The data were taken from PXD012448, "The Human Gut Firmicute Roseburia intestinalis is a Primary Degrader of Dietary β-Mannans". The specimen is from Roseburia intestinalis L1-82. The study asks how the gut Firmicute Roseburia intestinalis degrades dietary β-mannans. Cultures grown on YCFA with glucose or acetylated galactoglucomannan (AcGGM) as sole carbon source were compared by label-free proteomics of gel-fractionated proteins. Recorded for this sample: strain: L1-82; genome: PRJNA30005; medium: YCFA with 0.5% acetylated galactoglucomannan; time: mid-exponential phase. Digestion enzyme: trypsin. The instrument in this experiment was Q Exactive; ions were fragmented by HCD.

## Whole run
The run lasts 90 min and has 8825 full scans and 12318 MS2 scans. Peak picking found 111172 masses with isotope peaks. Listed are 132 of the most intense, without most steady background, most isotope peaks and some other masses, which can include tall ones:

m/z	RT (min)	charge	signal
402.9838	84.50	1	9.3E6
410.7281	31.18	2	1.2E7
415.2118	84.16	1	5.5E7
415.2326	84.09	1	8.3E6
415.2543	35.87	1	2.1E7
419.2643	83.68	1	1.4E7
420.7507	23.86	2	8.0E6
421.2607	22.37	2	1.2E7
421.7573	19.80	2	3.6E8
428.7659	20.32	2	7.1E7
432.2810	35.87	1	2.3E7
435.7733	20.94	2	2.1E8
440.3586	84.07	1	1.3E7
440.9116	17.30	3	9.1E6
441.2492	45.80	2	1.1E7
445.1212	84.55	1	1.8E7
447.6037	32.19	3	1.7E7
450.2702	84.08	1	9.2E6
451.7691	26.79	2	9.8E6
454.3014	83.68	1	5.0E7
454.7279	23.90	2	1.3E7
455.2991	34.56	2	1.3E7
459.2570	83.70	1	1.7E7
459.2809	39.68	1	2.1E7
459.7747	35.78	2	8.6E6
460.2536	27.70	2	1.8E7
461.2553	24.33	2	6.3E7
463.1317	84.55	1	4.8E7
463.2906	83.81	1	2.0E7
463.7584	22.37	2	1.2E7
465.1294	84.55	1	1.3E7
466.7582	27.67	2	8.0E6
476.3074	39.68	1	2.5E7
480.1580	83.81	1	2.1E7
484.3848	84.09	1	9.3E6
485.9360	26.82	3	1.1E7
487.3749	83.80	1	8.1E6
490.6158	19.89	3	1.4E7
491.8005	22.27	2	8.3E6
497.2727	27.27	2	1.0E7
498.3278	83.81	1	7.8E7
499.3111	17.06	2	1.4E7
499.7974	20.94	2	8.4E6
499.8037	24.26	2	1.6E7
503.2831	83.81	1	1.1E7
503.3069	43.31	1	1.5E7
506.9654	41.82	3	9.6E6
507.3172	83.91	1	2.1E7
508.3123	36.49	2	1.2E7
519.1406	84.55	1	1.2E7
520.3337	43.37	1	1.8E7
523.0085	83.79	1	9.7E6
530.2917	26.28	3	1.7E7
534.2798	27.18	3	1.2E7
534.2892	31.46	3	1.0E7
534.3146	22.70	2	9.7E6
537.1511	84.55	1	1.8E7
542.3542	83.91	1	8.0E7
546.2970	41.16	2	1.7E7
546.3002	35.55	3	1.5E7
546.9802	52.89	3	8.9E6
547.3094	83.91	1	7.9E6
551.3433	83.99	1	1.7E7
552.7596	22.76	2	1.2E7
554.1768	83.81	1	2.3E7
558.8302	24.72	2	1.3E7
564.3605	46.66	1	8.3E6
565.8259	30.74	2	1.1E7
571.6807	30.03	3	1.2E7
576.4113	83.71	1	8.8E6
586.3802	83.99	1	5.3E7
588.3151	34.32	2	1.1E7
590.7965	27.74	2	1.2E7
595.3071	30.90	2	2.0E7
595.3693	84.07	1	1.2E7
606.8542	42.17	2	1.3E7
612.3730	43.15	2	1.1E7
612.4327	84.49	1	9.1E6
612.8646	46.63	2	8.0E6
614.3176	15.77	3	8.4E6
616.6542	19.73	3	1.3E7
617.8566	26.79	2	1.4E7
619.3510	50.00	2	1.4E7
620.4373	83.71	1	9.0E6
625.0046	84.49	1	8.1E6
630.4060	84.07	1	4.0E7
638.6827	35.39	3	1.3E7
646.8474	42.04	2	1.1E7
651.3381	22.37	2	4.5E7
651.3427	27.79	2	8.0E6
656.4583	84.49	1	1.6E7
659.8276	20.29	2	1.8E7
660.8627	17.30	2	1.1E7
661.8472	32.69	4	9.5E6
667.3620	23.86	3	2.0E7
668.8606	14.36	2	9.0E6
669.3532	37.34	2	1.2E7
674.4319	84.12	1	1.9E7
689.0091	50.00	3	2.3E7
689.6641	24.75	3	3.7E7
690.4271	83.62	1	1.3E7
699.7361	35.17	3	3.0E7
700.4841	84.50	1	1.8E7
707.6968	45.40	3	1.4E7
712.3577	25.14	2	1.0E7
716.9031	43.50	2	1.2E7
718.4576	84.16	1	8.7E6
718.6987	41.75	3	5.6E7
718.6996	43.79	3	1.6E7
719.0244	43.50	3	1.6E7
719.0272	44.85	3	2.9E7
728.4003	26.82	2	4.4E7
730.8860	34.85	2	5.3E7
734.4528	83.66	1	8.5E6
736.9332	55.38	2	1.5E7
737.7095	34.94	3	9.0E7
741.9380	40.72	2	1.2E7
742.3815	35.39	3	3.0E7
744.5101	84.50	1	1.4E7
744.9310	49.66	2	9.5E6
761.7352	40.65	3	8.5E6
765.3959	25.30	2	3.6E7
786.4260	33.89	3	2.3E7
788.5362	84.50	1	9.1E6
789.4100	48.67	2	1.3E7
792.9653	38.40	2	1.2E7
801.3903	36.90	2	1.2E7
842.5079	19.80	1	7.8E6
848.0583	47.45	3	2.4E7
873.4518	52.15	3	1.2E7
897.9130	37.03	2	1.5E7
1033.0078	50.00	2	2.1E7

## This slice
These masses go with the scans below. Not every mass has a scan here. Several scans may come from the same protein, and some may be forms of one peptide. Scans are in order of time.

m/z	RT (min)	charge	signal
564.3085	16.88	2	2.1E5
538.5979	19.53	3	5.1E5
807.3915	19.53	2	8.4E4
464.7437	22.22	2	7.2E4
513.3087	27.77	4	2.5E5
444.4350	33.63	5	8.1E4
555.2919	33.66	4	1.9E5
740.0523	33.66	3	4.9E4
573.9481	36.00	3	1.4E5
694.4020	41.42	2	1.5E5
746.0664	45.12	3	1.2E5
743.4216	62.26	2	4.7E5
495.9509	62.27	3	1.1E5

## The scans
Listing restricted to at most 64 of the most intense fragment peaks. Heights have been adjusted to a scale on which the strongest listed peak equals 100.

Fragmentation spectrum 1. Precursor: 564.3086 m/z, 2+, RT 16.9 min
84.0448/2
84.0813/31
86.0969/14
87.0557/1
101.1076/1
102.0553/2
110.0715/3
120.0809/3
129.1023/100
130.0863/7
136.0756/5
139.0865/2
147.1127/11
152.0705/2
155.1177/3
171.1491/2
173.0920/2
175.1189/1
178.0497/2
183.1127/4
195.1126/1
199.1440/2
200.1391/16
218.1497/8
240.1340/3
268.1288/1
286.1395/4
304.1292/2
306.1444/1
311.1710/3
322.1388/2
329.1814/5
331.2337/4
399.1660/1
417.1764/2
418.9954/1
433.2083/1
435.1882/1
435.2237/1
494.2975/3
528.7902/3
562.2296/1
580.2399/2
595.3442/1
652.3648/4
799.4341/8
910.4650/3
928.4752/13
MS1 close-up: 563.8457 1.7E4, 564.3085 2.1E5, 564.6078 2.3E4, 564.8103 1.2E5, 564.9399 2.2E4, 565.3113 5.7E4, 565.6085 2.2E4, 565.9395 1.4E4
Peptide call: AKEFGTYLAK
How sure: 0.99
Fragment annotation: {"y1-H2O": 129.1023, "imm(K-NH3)": 84.0813, "b2": 200.1391, "imm(L/I)": 86.0969, "y8": 928.4752, "y1": 147.1127, "y7": 799.4341, "y2": 218.1497, "y1-NH3": 130.0863, "imm(Y)": 136.0756, "b3": 329.1814, "y6": 652.3648, "y3": 331.2337, "b2-NH3": 183.1127, "y9++": 528.7902, "imm(F)": 120.0809, "b8": 910.4650, "b3-H2O": 311.1710, "y4": 494.2975, "imm(E-H2O)": 84.0448, "internal GTY": 322.1388, "internal GTY-H2O": 304.1292, "imm(E)": 102.0553, "internal FGT": 306.1444, "imm(K)": 101.1076, "y5": 595.3442, "internal GTYL": 435.2237, "internal EFGT": 435.1882}

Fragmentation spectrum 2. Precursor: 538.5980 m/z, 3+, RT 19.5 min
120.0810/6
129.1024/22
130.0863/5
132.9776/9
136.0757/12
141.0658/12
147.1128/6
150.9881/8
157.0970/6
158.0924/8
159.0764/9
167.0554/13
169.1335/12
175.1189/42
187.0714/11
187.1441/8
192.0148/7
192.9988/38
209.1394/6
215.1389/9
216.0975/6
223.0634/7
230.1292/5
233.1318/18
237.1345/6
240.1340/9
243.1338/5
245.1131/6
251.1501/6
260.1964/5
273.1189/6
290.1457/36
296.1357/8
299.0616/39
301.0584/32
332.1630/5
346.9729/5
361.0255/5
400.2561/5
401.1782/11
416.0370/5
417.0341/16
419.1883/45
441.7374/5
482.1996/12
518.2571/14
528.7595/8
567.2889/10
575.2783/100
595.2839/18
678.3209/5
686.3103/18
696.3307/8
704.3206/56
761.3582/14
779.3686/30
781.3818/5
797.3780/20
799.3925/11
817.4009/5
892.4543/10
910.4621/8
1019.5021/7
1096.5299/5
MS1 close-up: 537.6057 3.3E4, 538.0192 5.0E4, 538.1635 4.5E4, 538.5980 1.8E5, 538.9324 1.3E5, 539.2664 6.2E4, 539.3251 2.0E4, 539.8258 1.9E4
Peptide call: ADGTHITTLEGVEDR
How sure: 0.99
Fragment annotation: {"y5": 575.2783, "y6": 704.3206, "y3": 419.1883, "y1": 175.1189, "y2": 290.1457, "b8-H2O": 779.3686, "internal GV-CO": 129.1024, "b8": 797.3780, "y6-H2O": 686.3103, "b6": 595.2839, "y4": 518.2571, "b5": 482.1996, "b2": 187.0714, "y7-H2O": 799.3925, "y3-H2O": 401.1782, "b9-H2O": 892.4543, "a6": 567.2889, "a2": 159.0764, "internal IT": 215.1389, "internal GTH": 296.1357, "b9": 910.4621, "y1-NH3": 158.0924, "b7": 696.3307, "internal IT-CO": 187.1441, "y9": 1019.5021, "a3": 216.0975, "internal GV": 157.0970, "y2-NH3": 273.1189, "internal HI": 251.1501, "internal LE": 243.1338, "b11": 1096.5299, "b7-H2O": 678.3209, "y7": 817.4009}

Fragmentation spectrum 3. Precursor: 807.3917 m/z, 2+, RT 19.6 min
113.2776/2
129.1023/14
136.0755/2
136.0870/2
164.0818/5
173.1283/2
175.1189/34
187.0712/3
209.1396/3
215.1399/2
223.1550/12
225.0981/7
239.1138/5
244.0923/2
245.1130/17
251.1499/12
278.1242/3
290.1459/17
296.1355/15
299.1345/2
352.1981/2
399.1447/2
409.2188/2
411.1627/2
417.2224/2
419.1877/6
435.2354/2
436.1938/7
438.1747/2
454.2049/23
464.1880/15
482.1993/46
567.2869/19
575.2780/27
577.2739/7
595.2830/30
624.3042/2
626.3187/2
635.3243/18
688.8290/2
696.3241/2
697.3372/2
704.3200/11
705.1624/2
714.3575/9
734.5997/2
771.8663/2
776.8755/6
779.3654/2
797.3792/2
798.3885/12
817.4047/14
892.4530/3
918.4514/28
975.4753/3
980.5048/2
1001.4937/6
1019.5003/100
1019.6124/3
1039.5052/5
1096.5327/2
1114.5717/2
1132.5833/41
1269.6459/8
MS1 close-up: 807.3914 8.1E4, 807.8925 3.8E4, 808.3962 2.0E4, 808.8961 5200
Same neutral mass as scan 2, at another charge and at about the same time. Recurring here: that scan's b11, y1, y2, y3, y5, y6, y7 and y9.
Peptide call: ADGTHITTLEGVEDR
How sure: 0.99
Fragment annotation: {"y9": 1019.5003, "b5": 482.1993, "y10": 1132.5833, "y1": 175.1189, "b6": 595.2830, "y8": 918.4514, "y5": 575.2780, "a5": 454.2049, "a6": 567.2869, "y11++": 635.3243, "y2": 290.1459, "internal GTH": 296.1355, "b5-H2O": 464.1880, "y7": 817.4047, "internal HI": 251.1499, "precursor-H2O++": 798.3885, "internal HI-CO": 223.1550, "y6": 704.3200, "y13++": 714.3575, "y11": 1269.6459, "b6-H2O": 577.2739, "y3": 419.1877, "y9-H2O": 1001.4937, "internal TH": 239.1138, "b10": 1039.5052, "b9-H2O": 892.4530, "b2": 187.0712, "internal GTH-H2O": 278.1242, "internal GTHI": 409.2188, "y11-H2O++": 626.3187, "internal DGTH": 411.1627, "internal THI": 352.1981, "y14++": 771.8663, "b8": 797.3792, "b3": 244.0923, "b7": 696.3241, "b8-H2O": 779.3654, "b11": 1096.5327, "y10-H2O": 1114.5717, "internal IT": 215.1399}

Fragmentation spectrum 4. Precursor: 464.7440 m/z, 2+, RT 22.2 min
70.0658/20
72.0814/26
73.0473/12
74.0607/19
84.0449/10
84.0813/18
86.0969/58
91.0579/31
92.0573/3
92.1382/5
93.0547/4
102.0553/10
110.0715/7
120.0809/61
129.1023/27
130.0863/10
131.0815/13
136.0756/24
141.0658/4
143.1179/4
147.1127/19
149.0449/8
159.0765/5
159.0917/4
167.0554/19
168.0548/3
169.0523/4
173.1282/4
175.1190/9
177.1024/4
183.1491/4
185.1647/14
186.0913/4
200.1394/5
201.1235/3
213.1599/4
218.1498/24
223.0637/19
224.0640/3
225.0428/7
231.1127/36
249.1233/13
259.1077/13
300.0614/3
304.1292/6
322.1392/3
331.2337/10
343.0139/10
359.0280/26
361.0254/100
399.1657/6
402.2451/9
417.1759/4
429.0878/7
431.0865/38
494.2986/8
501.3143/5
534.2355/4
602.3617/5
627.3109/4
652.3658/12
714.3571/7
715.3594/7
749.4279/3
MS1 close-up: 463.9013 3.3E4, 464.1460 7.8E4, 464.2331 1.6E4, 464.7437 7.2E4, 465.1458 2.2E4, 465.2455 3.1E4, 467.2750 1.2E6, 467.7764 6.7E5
Compared with scan 1, the neutral mass is about 199.13 Da lighter. The peaks in common include that scan's y1, y2, y3, y4 and y6.
Peptide call: EFGTYLAK
How sure: 0.90
Fragment annotation: {"imm(F)": 120.0809, "imm(L/I)": 86.0969, "y1-H2O": 129.1023, "y2": 218.1498, "imm(Y)": 136.0756, "y1": 147.1127, "imm(T)": 74.0607, "imm(K-NH3)": 84.0813, "b2-H2O": 259.1077, "a2": 249.1233, "y6": 652.3658, "a1": 102.0553, "y1-NH3": 130.0863, "imm(E-H2O)": 84.0449, "y3": 331.2337, "y4": 494.2986, "internal GTY-H2O": 304.1292, "y2-H2O": 200.1394, "b4-H2O": 417.1759, "internal GTY": 322.1392, "y2-NH3": 201.1235}

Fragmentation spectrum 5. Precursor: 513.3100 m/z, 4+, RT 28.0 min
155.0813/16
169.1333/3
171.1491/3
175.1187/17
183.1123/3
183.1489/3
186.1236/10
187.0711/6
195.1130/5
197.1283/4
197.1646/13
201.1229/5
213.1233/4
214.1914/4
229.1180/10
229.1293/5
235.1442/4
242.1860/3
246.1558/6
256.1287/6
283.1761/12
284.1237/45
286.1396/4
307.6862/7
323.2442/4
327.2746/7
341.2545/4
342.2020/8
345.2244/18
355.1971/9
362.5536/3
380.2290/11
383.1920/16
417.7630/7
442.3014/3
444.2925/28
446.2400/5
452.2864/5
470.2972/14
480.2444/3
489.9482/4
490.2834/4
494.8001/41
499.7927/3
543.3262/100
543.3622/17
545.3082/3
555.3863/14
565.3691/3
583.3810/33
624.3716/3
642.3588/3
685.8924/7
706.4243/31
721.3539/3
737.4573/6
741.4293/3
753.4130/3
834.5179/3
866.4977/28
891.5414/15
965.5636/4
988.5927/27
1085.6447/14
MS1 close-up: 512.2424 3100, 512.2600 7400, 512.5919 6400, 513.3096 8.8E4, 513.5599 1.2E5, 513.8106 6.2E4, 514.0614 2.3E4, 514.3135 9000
Peptide call: unknown

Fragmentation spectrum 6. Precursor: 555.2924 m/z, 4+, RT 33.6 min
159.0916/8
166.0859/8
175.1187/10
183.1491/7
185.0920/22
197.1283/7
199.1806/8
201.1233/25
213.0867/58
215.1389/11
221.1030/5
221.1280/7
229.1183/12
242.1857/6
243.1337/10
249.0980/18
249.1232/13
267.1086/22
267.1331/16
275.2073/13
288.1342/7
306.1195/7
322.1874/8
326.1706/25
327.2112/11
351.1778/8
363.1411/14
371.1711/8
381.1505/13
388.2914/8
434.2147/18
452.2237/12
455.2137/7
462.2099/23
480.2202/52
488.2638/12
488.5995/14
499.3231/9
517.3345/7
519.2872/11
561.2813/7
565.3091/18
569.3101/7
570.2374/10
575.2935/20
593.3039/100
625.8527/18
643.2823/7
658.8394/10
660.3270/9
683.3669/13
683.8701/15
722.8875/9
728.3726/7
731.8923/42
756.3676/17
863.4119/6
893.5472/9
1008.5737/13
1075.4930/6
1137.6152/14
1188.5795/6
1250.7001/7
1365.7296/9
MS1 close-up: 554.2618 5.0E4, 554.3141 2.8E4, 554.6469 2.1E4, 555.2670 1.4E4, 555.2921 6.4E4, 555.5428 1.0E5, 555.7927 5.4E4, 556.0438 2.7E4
Peptide call: EHGGVLYPDLEDTFKELKK
How sure: 0.99
Fragment annotation: {"b6": 593.3039, "internal PD": 213.0867, "b5": 480.2202, "y12++": 731.8923, "internal DL-CO": 201.1233, "internal PDL": 326.1706, "b5-H2O": 462.2099, "b2": 267.1086, "internal PD-CO": 185.0920, "b6-H2O": 575.2935, "y10++": 625.8527, "a6": 565.3091, "b2-H2O": 249.0980, "b7": 756.3676, "y11++ M+1": 683.8701, "b4-H2O": 363.1411, "y12+++ M+1": 488.5995, "y9": 1137.6152, "y8": 1008.5737, "b4": 381.1505, "y11++": 683.3669, "internal TF": 249.1232, "y2": 275.2073, "a5": 452.2237, "y12+++": 488.2638, "internal DL": 229.1183, "internal LE-CO": 215.1389, "internal LE": 243.1337, "internal PDLED": 570.2374, "y12-H2O++": 722.8875, "y11": 1365.7296, "y4-H2O": 499.3231, "y7": 893.5472, "internal HGGV": 351.1778, "y3": 388.2914, "internal PDLE": 455.2137, "y4": 517.3345, "b3-H2O": 306.1195, "internal TF-CO": 221.1280, "y10": 1250.7001, "y9++": 569.3101, "a7": 728.3726, "internal LK": 242.1857}

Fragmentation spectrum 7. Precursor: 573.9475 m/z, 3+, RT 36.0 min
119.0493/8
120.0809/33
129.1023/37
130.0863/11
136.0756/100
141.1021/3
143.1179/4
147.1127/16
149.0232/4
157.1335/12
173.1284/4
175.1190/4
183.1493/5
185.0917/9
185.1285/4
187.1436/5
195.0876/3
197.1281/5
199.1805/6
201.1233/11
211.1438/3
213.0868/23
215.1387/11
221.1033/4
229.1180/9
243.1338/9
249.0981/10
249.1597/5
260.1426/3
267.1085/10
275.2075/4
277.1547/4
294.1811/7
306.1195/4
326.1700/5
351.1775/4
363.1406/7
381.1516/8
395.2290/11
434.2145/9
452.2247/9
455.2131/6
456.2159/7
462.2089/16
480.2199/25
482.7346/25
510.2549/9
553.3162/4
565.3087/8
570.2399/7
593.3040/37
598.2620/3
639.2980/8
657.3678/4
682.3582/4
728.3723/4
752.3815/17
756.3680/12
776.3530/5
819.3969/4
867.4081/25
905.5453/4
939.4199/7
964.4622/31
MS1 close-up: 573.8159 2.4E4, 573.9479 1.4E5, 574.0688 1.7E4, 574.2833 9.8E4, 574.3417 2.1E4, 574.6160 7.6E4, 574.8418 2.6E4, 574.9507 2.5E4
Against scan 6, this peptide measures about 498.32 Da lighter. Recurring here: that scan's b2, b4, b5, b6 and b7. Shifted by that mass: that scan's y7 to 395.2290 (y3 here), y8 to 510.2549 (y4 here), y9 to 639.2980 (y5 here), y10 to 752.3815 (y6 here), y11 to 867.4081 (y7 here).
Peptide call: EHGGVLYPDLEDTFK
How sure: 0.99
Fragment annotation: {"imm(Y)": 136.0756, "b6": 593.3040, "y1-H2O": 129.1023, "imm(F)": 120.0809, "y8": 964.4622, "b5": 480.2199, "y7": 867.4081, "y8++": 482.7346, "internal PD": 213.0868, "y6": 752.3815, "y1": 147.1127, "b5-H2O": 462.2089, "b7": 756.3680, "internal DL-CO": 201.1233, "y1-NH3": 130.0863, "internal LE-CO": 215.1387, "y3": 395.2290, "b2": 267.1085, "b2-H2O": 249.0981, "internal PD-CO": 185.0917, "y4": 510.2549, "a5": 452.2247, "internal DL": 229.1180, "internal LE": 243.1338, "b4": 381.1516, "y5": 639.2980, "a6": 565.3087, "internal PDLED": 570.2399, "y2": 294.1811, "b4-H2O": 363.1406, "internal PDLE": 455.2131, "internal PDL": 326.1700, "internal HGGV": 351.1775, "a7": 728.3723, "b3-H2O": 306.1195, "y2-NH3": 277.1547, "internal HG": 195.0876}

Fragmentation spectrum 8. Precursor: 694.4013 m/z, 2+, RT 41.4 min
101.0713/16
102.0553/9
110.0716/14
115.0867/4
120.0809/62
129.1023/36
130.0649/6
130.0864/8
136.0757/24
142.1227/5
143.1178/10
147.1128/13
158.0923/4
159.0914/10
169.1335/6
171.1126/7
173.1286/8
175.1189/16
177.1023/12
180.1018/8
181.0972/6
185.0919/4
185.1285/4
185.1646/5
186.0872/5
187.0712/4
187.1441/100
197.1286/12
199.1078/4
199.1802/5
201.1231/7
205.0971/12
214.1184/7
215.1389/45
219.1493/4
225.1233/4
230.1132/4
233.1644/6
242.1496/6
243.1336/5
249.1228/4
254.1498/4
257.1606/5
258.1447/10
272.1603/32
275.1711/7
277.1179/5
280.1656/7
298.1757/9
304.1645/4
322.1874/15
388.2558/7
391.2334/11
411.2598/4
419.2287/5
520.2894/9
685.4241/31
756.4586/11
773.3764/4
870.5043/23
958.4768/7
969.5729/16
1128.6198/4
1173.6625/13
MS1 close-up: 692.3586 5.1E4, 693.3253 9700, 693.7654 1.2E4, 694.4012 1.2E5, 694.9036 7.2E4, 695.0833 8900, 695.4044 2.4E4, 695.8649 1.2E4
Peptide call: TLGFVNAPSLLQK
How sure: 0.65
Could also be: TLGFVNAPSLIQK (0.30)
The sequence fits with Ile and with Leu.
Fragment annotation, assuming the first: {"a2": 187.1441, "imm(F)": 120.0809, "b2": 215.1389, "y1-H2O": 129.1023, "b3": 272.1603, "y6": 685.4241, "y8": 870.5043, "imm(Q)": 101.0713, "y9": 969.5729, "y11": 1173.6625, "y1": 147.1128, "internal GF": 205.0971, "internal GF-CO": 177.1023, "b2-H2O": 197.1286, "y7": 756.4586, "a4": 391.2334, "y2-NH3": 258.1447, "internal LG-CO": 143.1178, "internal PSL": 298.1757, "internal SL-CO": 173.1286, "y1-NH3": 130.0864, "internal SL": 201.1231, "y3": 388.2558, "internal VN": 214.1184, "y2": 275.1711, "internal PSL-H2O": 280.1656, "internal LG": 171.1126, "internal LQ": 242.1496, "internal NA": 186.0872, "b4": 419.2287, "y2-H2O": 257.1606, "internal NA-CO": 158.0923, "internal PSLL": 411.2598, "internal GFV": 304.1645, "internal PS": 185.0919, "b3-H2O": 254.1498}

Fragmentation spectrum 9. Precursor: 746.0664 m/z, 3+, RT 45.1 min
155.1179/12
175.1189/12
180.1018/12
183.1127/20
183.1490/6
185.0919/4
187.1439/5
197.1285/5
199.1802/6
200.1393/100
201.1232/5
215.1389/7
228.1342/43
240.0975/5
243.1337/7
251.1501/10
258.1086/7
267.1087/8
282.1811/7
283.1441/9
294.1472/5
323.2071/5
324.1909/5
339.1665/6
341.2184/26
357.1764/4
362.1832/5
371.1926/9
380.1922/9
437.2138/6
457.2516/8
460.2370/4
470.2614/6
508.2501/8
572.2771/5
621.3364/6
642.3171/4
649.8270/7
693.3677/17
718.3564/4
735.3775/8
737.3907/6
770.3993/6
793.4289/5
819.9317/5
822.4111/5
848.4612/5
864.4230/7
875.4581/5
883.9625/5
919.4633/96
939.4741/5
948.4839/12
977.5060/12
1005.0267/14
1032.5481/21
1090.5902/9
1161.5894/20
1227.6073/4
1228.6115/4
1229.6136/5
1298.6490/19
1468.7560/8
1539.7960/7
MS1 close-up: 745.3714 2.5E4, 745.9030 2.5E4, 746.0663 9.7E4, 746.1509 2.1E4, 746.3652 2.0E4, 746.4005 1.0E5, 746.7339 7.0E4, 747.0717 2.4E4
Peptide call: NLLEQVAGLHEIPEGAYNIR
How sure: 0.99
Fragment annotation: {"a2": 200.1393, "y8": 919.4633, "b2": 228.1342, "b3": 341.2184, "y9": 1032.5481, "y10": 1161.5894, "y11": 1298.6490, "y6": 693.3677, "y18++": 1005.0267, "y17++": 948.4839, "y1": 175.1189, "internal LH": 251.1501, "internal LEQ": 371.1926, "internal LHE": 380.1922, "y13": 1468.7560, "internal HE": 267.1087, "internal LE-CO": 215.1389, "y11++": 649.8270, "internal LE": 243.1337, "internal EQ": 258.1086, "y14": 1539.7960, "b4": 470.2614, "y14++": 770.3993, "internal EQV-H2O": 339.1665, "internal GLHE": 437.2138, "y16++": 883.9625, "y15++": 819.9317, "y7": 822.4111, "internal EQ-H2O": 240.0975, "y17-H2O++": 939.4741, "internal LHE-H2O": 362.1832, "b3-NH3": 324.1909, "b3-H2O": 323.2071, "internal EQV": 357.1764, "y8++": 460.2370}

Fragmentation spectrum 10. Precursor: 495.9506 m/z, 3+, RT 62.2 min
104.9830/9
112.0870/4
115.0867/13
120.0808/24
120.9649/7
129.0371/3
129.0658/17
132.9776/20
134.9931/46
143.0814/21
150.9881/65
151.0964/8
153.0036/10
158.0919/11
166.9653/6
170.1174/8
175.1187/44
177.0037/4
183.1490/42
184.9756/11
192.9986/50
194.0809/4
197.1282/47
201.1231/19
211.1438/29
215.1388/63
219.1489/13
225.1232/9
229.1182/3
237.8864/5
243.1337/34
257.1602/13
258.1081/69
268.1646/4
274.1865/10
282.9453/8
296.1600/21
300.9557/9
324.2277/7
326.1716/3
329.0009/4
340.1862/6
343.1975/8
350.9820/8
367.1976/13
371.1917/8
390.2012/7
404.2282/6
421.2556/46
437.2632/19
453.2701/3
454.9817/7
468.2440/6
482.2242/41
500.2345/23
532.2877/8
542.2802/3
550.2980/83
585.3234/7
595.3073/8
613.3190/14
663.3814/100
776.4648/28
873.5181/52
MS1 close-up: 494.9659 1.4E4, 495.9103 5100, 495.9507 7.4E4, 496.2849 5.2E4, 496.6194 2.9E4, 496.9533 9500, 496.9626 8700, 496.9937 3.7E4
Peptide call: EIAADLPLLEFVR
How sure: 0.99
Fragment annotation: {"y5": 663.3814, "y4": 550.2980, "internal AAD": 258.1081, "a2": 215.1388, "y7": 873.5181, "y3": 421.2556, "y1": 175.1187, "internal LP-CO": 183.1490, "b5-H2O": 482.2242, "b2": 243.1337, "internal LP": 211.1438, "y6": 776.4648, "imm(F)": 120.0808, "b5": 500.2345, "b3-H2O": 296.1600, "internal AA": 143.0814, "internal DL-CO": 201.1231, "y7++": 437.2632, "b6": 613.3190, "b4-H2O": 367.1976, "internal AA-CO": 115.0867, "y2-NH3": 257.1602, "y1-NH3": 158.0919, "y2": 274.1865, "b2-H2O": 225.1232, "internal IAAD": 371.1917, "y4-H2O": 532.2877, "b6-H2O": 595.3073, "internal LEF": 390.2012, "internal LPL": 324.2277, "a6": 585.3234, "y3-NH3": 404.2282, "imm(R-NH3)": 112.0870, "internal PLLE": 453.2701, "internal DLP": 326.1716, "internal DL": 229.1182}

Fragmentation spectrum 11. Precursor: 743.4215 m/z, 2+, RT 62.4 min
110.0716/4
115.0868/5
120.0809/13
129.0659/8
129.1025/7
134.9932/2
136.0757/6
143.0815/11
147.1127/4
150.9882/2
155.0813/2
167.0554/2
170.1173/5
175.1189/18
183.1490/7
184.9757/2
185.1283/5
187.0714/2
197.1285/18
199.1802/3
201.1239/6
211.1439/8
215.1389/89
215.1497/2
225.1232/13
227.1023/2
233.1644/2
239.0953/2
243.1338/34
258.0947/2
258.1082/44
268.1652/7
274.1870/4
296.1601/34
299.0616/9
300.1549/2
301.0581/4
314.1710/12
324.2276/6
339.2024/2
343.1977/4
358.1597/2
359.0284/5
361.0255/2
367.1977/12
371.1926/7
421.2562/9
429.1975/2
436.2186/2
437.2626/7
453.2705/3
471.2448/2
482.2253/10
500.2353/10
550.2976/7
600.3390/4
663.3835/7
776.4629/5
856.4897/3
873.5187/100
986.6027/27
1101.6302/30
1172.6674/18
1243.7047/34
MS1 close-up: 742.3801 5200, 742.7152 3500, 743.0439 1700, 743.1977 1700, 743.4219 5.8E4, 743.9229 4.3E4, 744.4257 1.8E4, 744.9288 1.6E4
Same neutral mass as scan 10, at another charge and at about the same time. Recurring here: scan 10's y1, y2, y3, y4, y5, y6, y7 and y7++.
Peptide call: EIAADLPLLEFVR
How sure: 0.99
Fragment annotation: {"y7": 873.5187, "a2": 215.1389, "internal AAD": 258.1082, "b3-H2O": 296.1601, "y11": 1243.7047, "b2": 243.1338, "y9": 1101.6302, "y8": 986.6027, "y10": 1172.6674, "y1": 175.1189, "b2-H2O": 225.1232, "imm(F)": 120.0809, "b3": 314.1710, "b4-H2O": 367.1977, "internal AA": 143.0815, "b5-H2O": 482.2253, "b5": 500.2353, "y3": 421.2562, "internal LP": 211.1439, "y5": 663.3835, "y4": 550.2976, "internal IAAD": 371.1926, "y7++": 437.2626, "internal LP-CO": 183.1490, "internal LPL": 324.2276, "internal AA-CO": 115.0868, "internal IA": 185.1283, "y6": 776.4629, "y2": 274.1870, "internal PLLEF": 600.3390, "y7-NH3": 856.4897, "internal PLLE": 453.2705, "internal AD": 187.0714, "internal ADL": 300.1549}

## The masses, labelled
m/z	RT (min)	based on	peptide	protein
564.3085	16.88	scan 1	AKEFGTYLAK	cutS
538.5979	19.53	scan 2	ADGTHITTLEGVEDR	cutS
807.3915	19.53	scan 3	ADGTHITTLEGVEDR	cutS
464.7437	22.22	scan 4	EFGTYLAK	cutS
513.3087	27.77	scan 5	unlabelled	-
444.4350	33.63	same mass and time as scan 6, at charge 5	EHGGVLYPDLEDTFKELKK	HAD hydrolase, family IA, variant 1 (C7G901)
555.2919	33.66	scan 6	EHGGVLYPDLEDTFKELKK	HAD hydrolase, family IA, variant 1 (C7G901)
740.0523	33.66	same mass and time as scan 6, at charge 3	EHGGVLYPDLEDTFKELKK	HAD hydrolase, family IA, variant 1 (C7G901)
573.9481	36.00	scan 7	EHGGVLYPDLEDTFK	HAD hydrolase, family IA, variant 1 (C7G901)
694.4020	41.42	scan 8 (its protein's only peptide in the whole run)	TLGFVNAPSLLQK (I or L uncertain)	Aminotransferase (C7G5F8) (rests on one peptide)
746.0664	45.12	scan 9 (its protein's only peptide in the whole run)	NLLEQVAGLHEIPEGAYNIR	sufB (rests on one peptide)
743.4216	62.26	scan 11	EIAADLPLLEFVR	cutS
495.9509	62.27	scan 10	EIAADLPLLEFVR	cutS

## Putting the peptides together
- Scans 1, 2, 3, 4, 10 and 11: 4 peptides of 2Fe-2S iron-sulfur cluster-binding domain protein (cutS, C7GE77). These scans cover residues 15-27 and 65-89 of its 154 residues.
- Scans 6 and 7: 2 peptides of HAD hydrolase, family IA, variant 1 (gph_1, C7G901). These scans cover residues 85-103 of its 217 residues.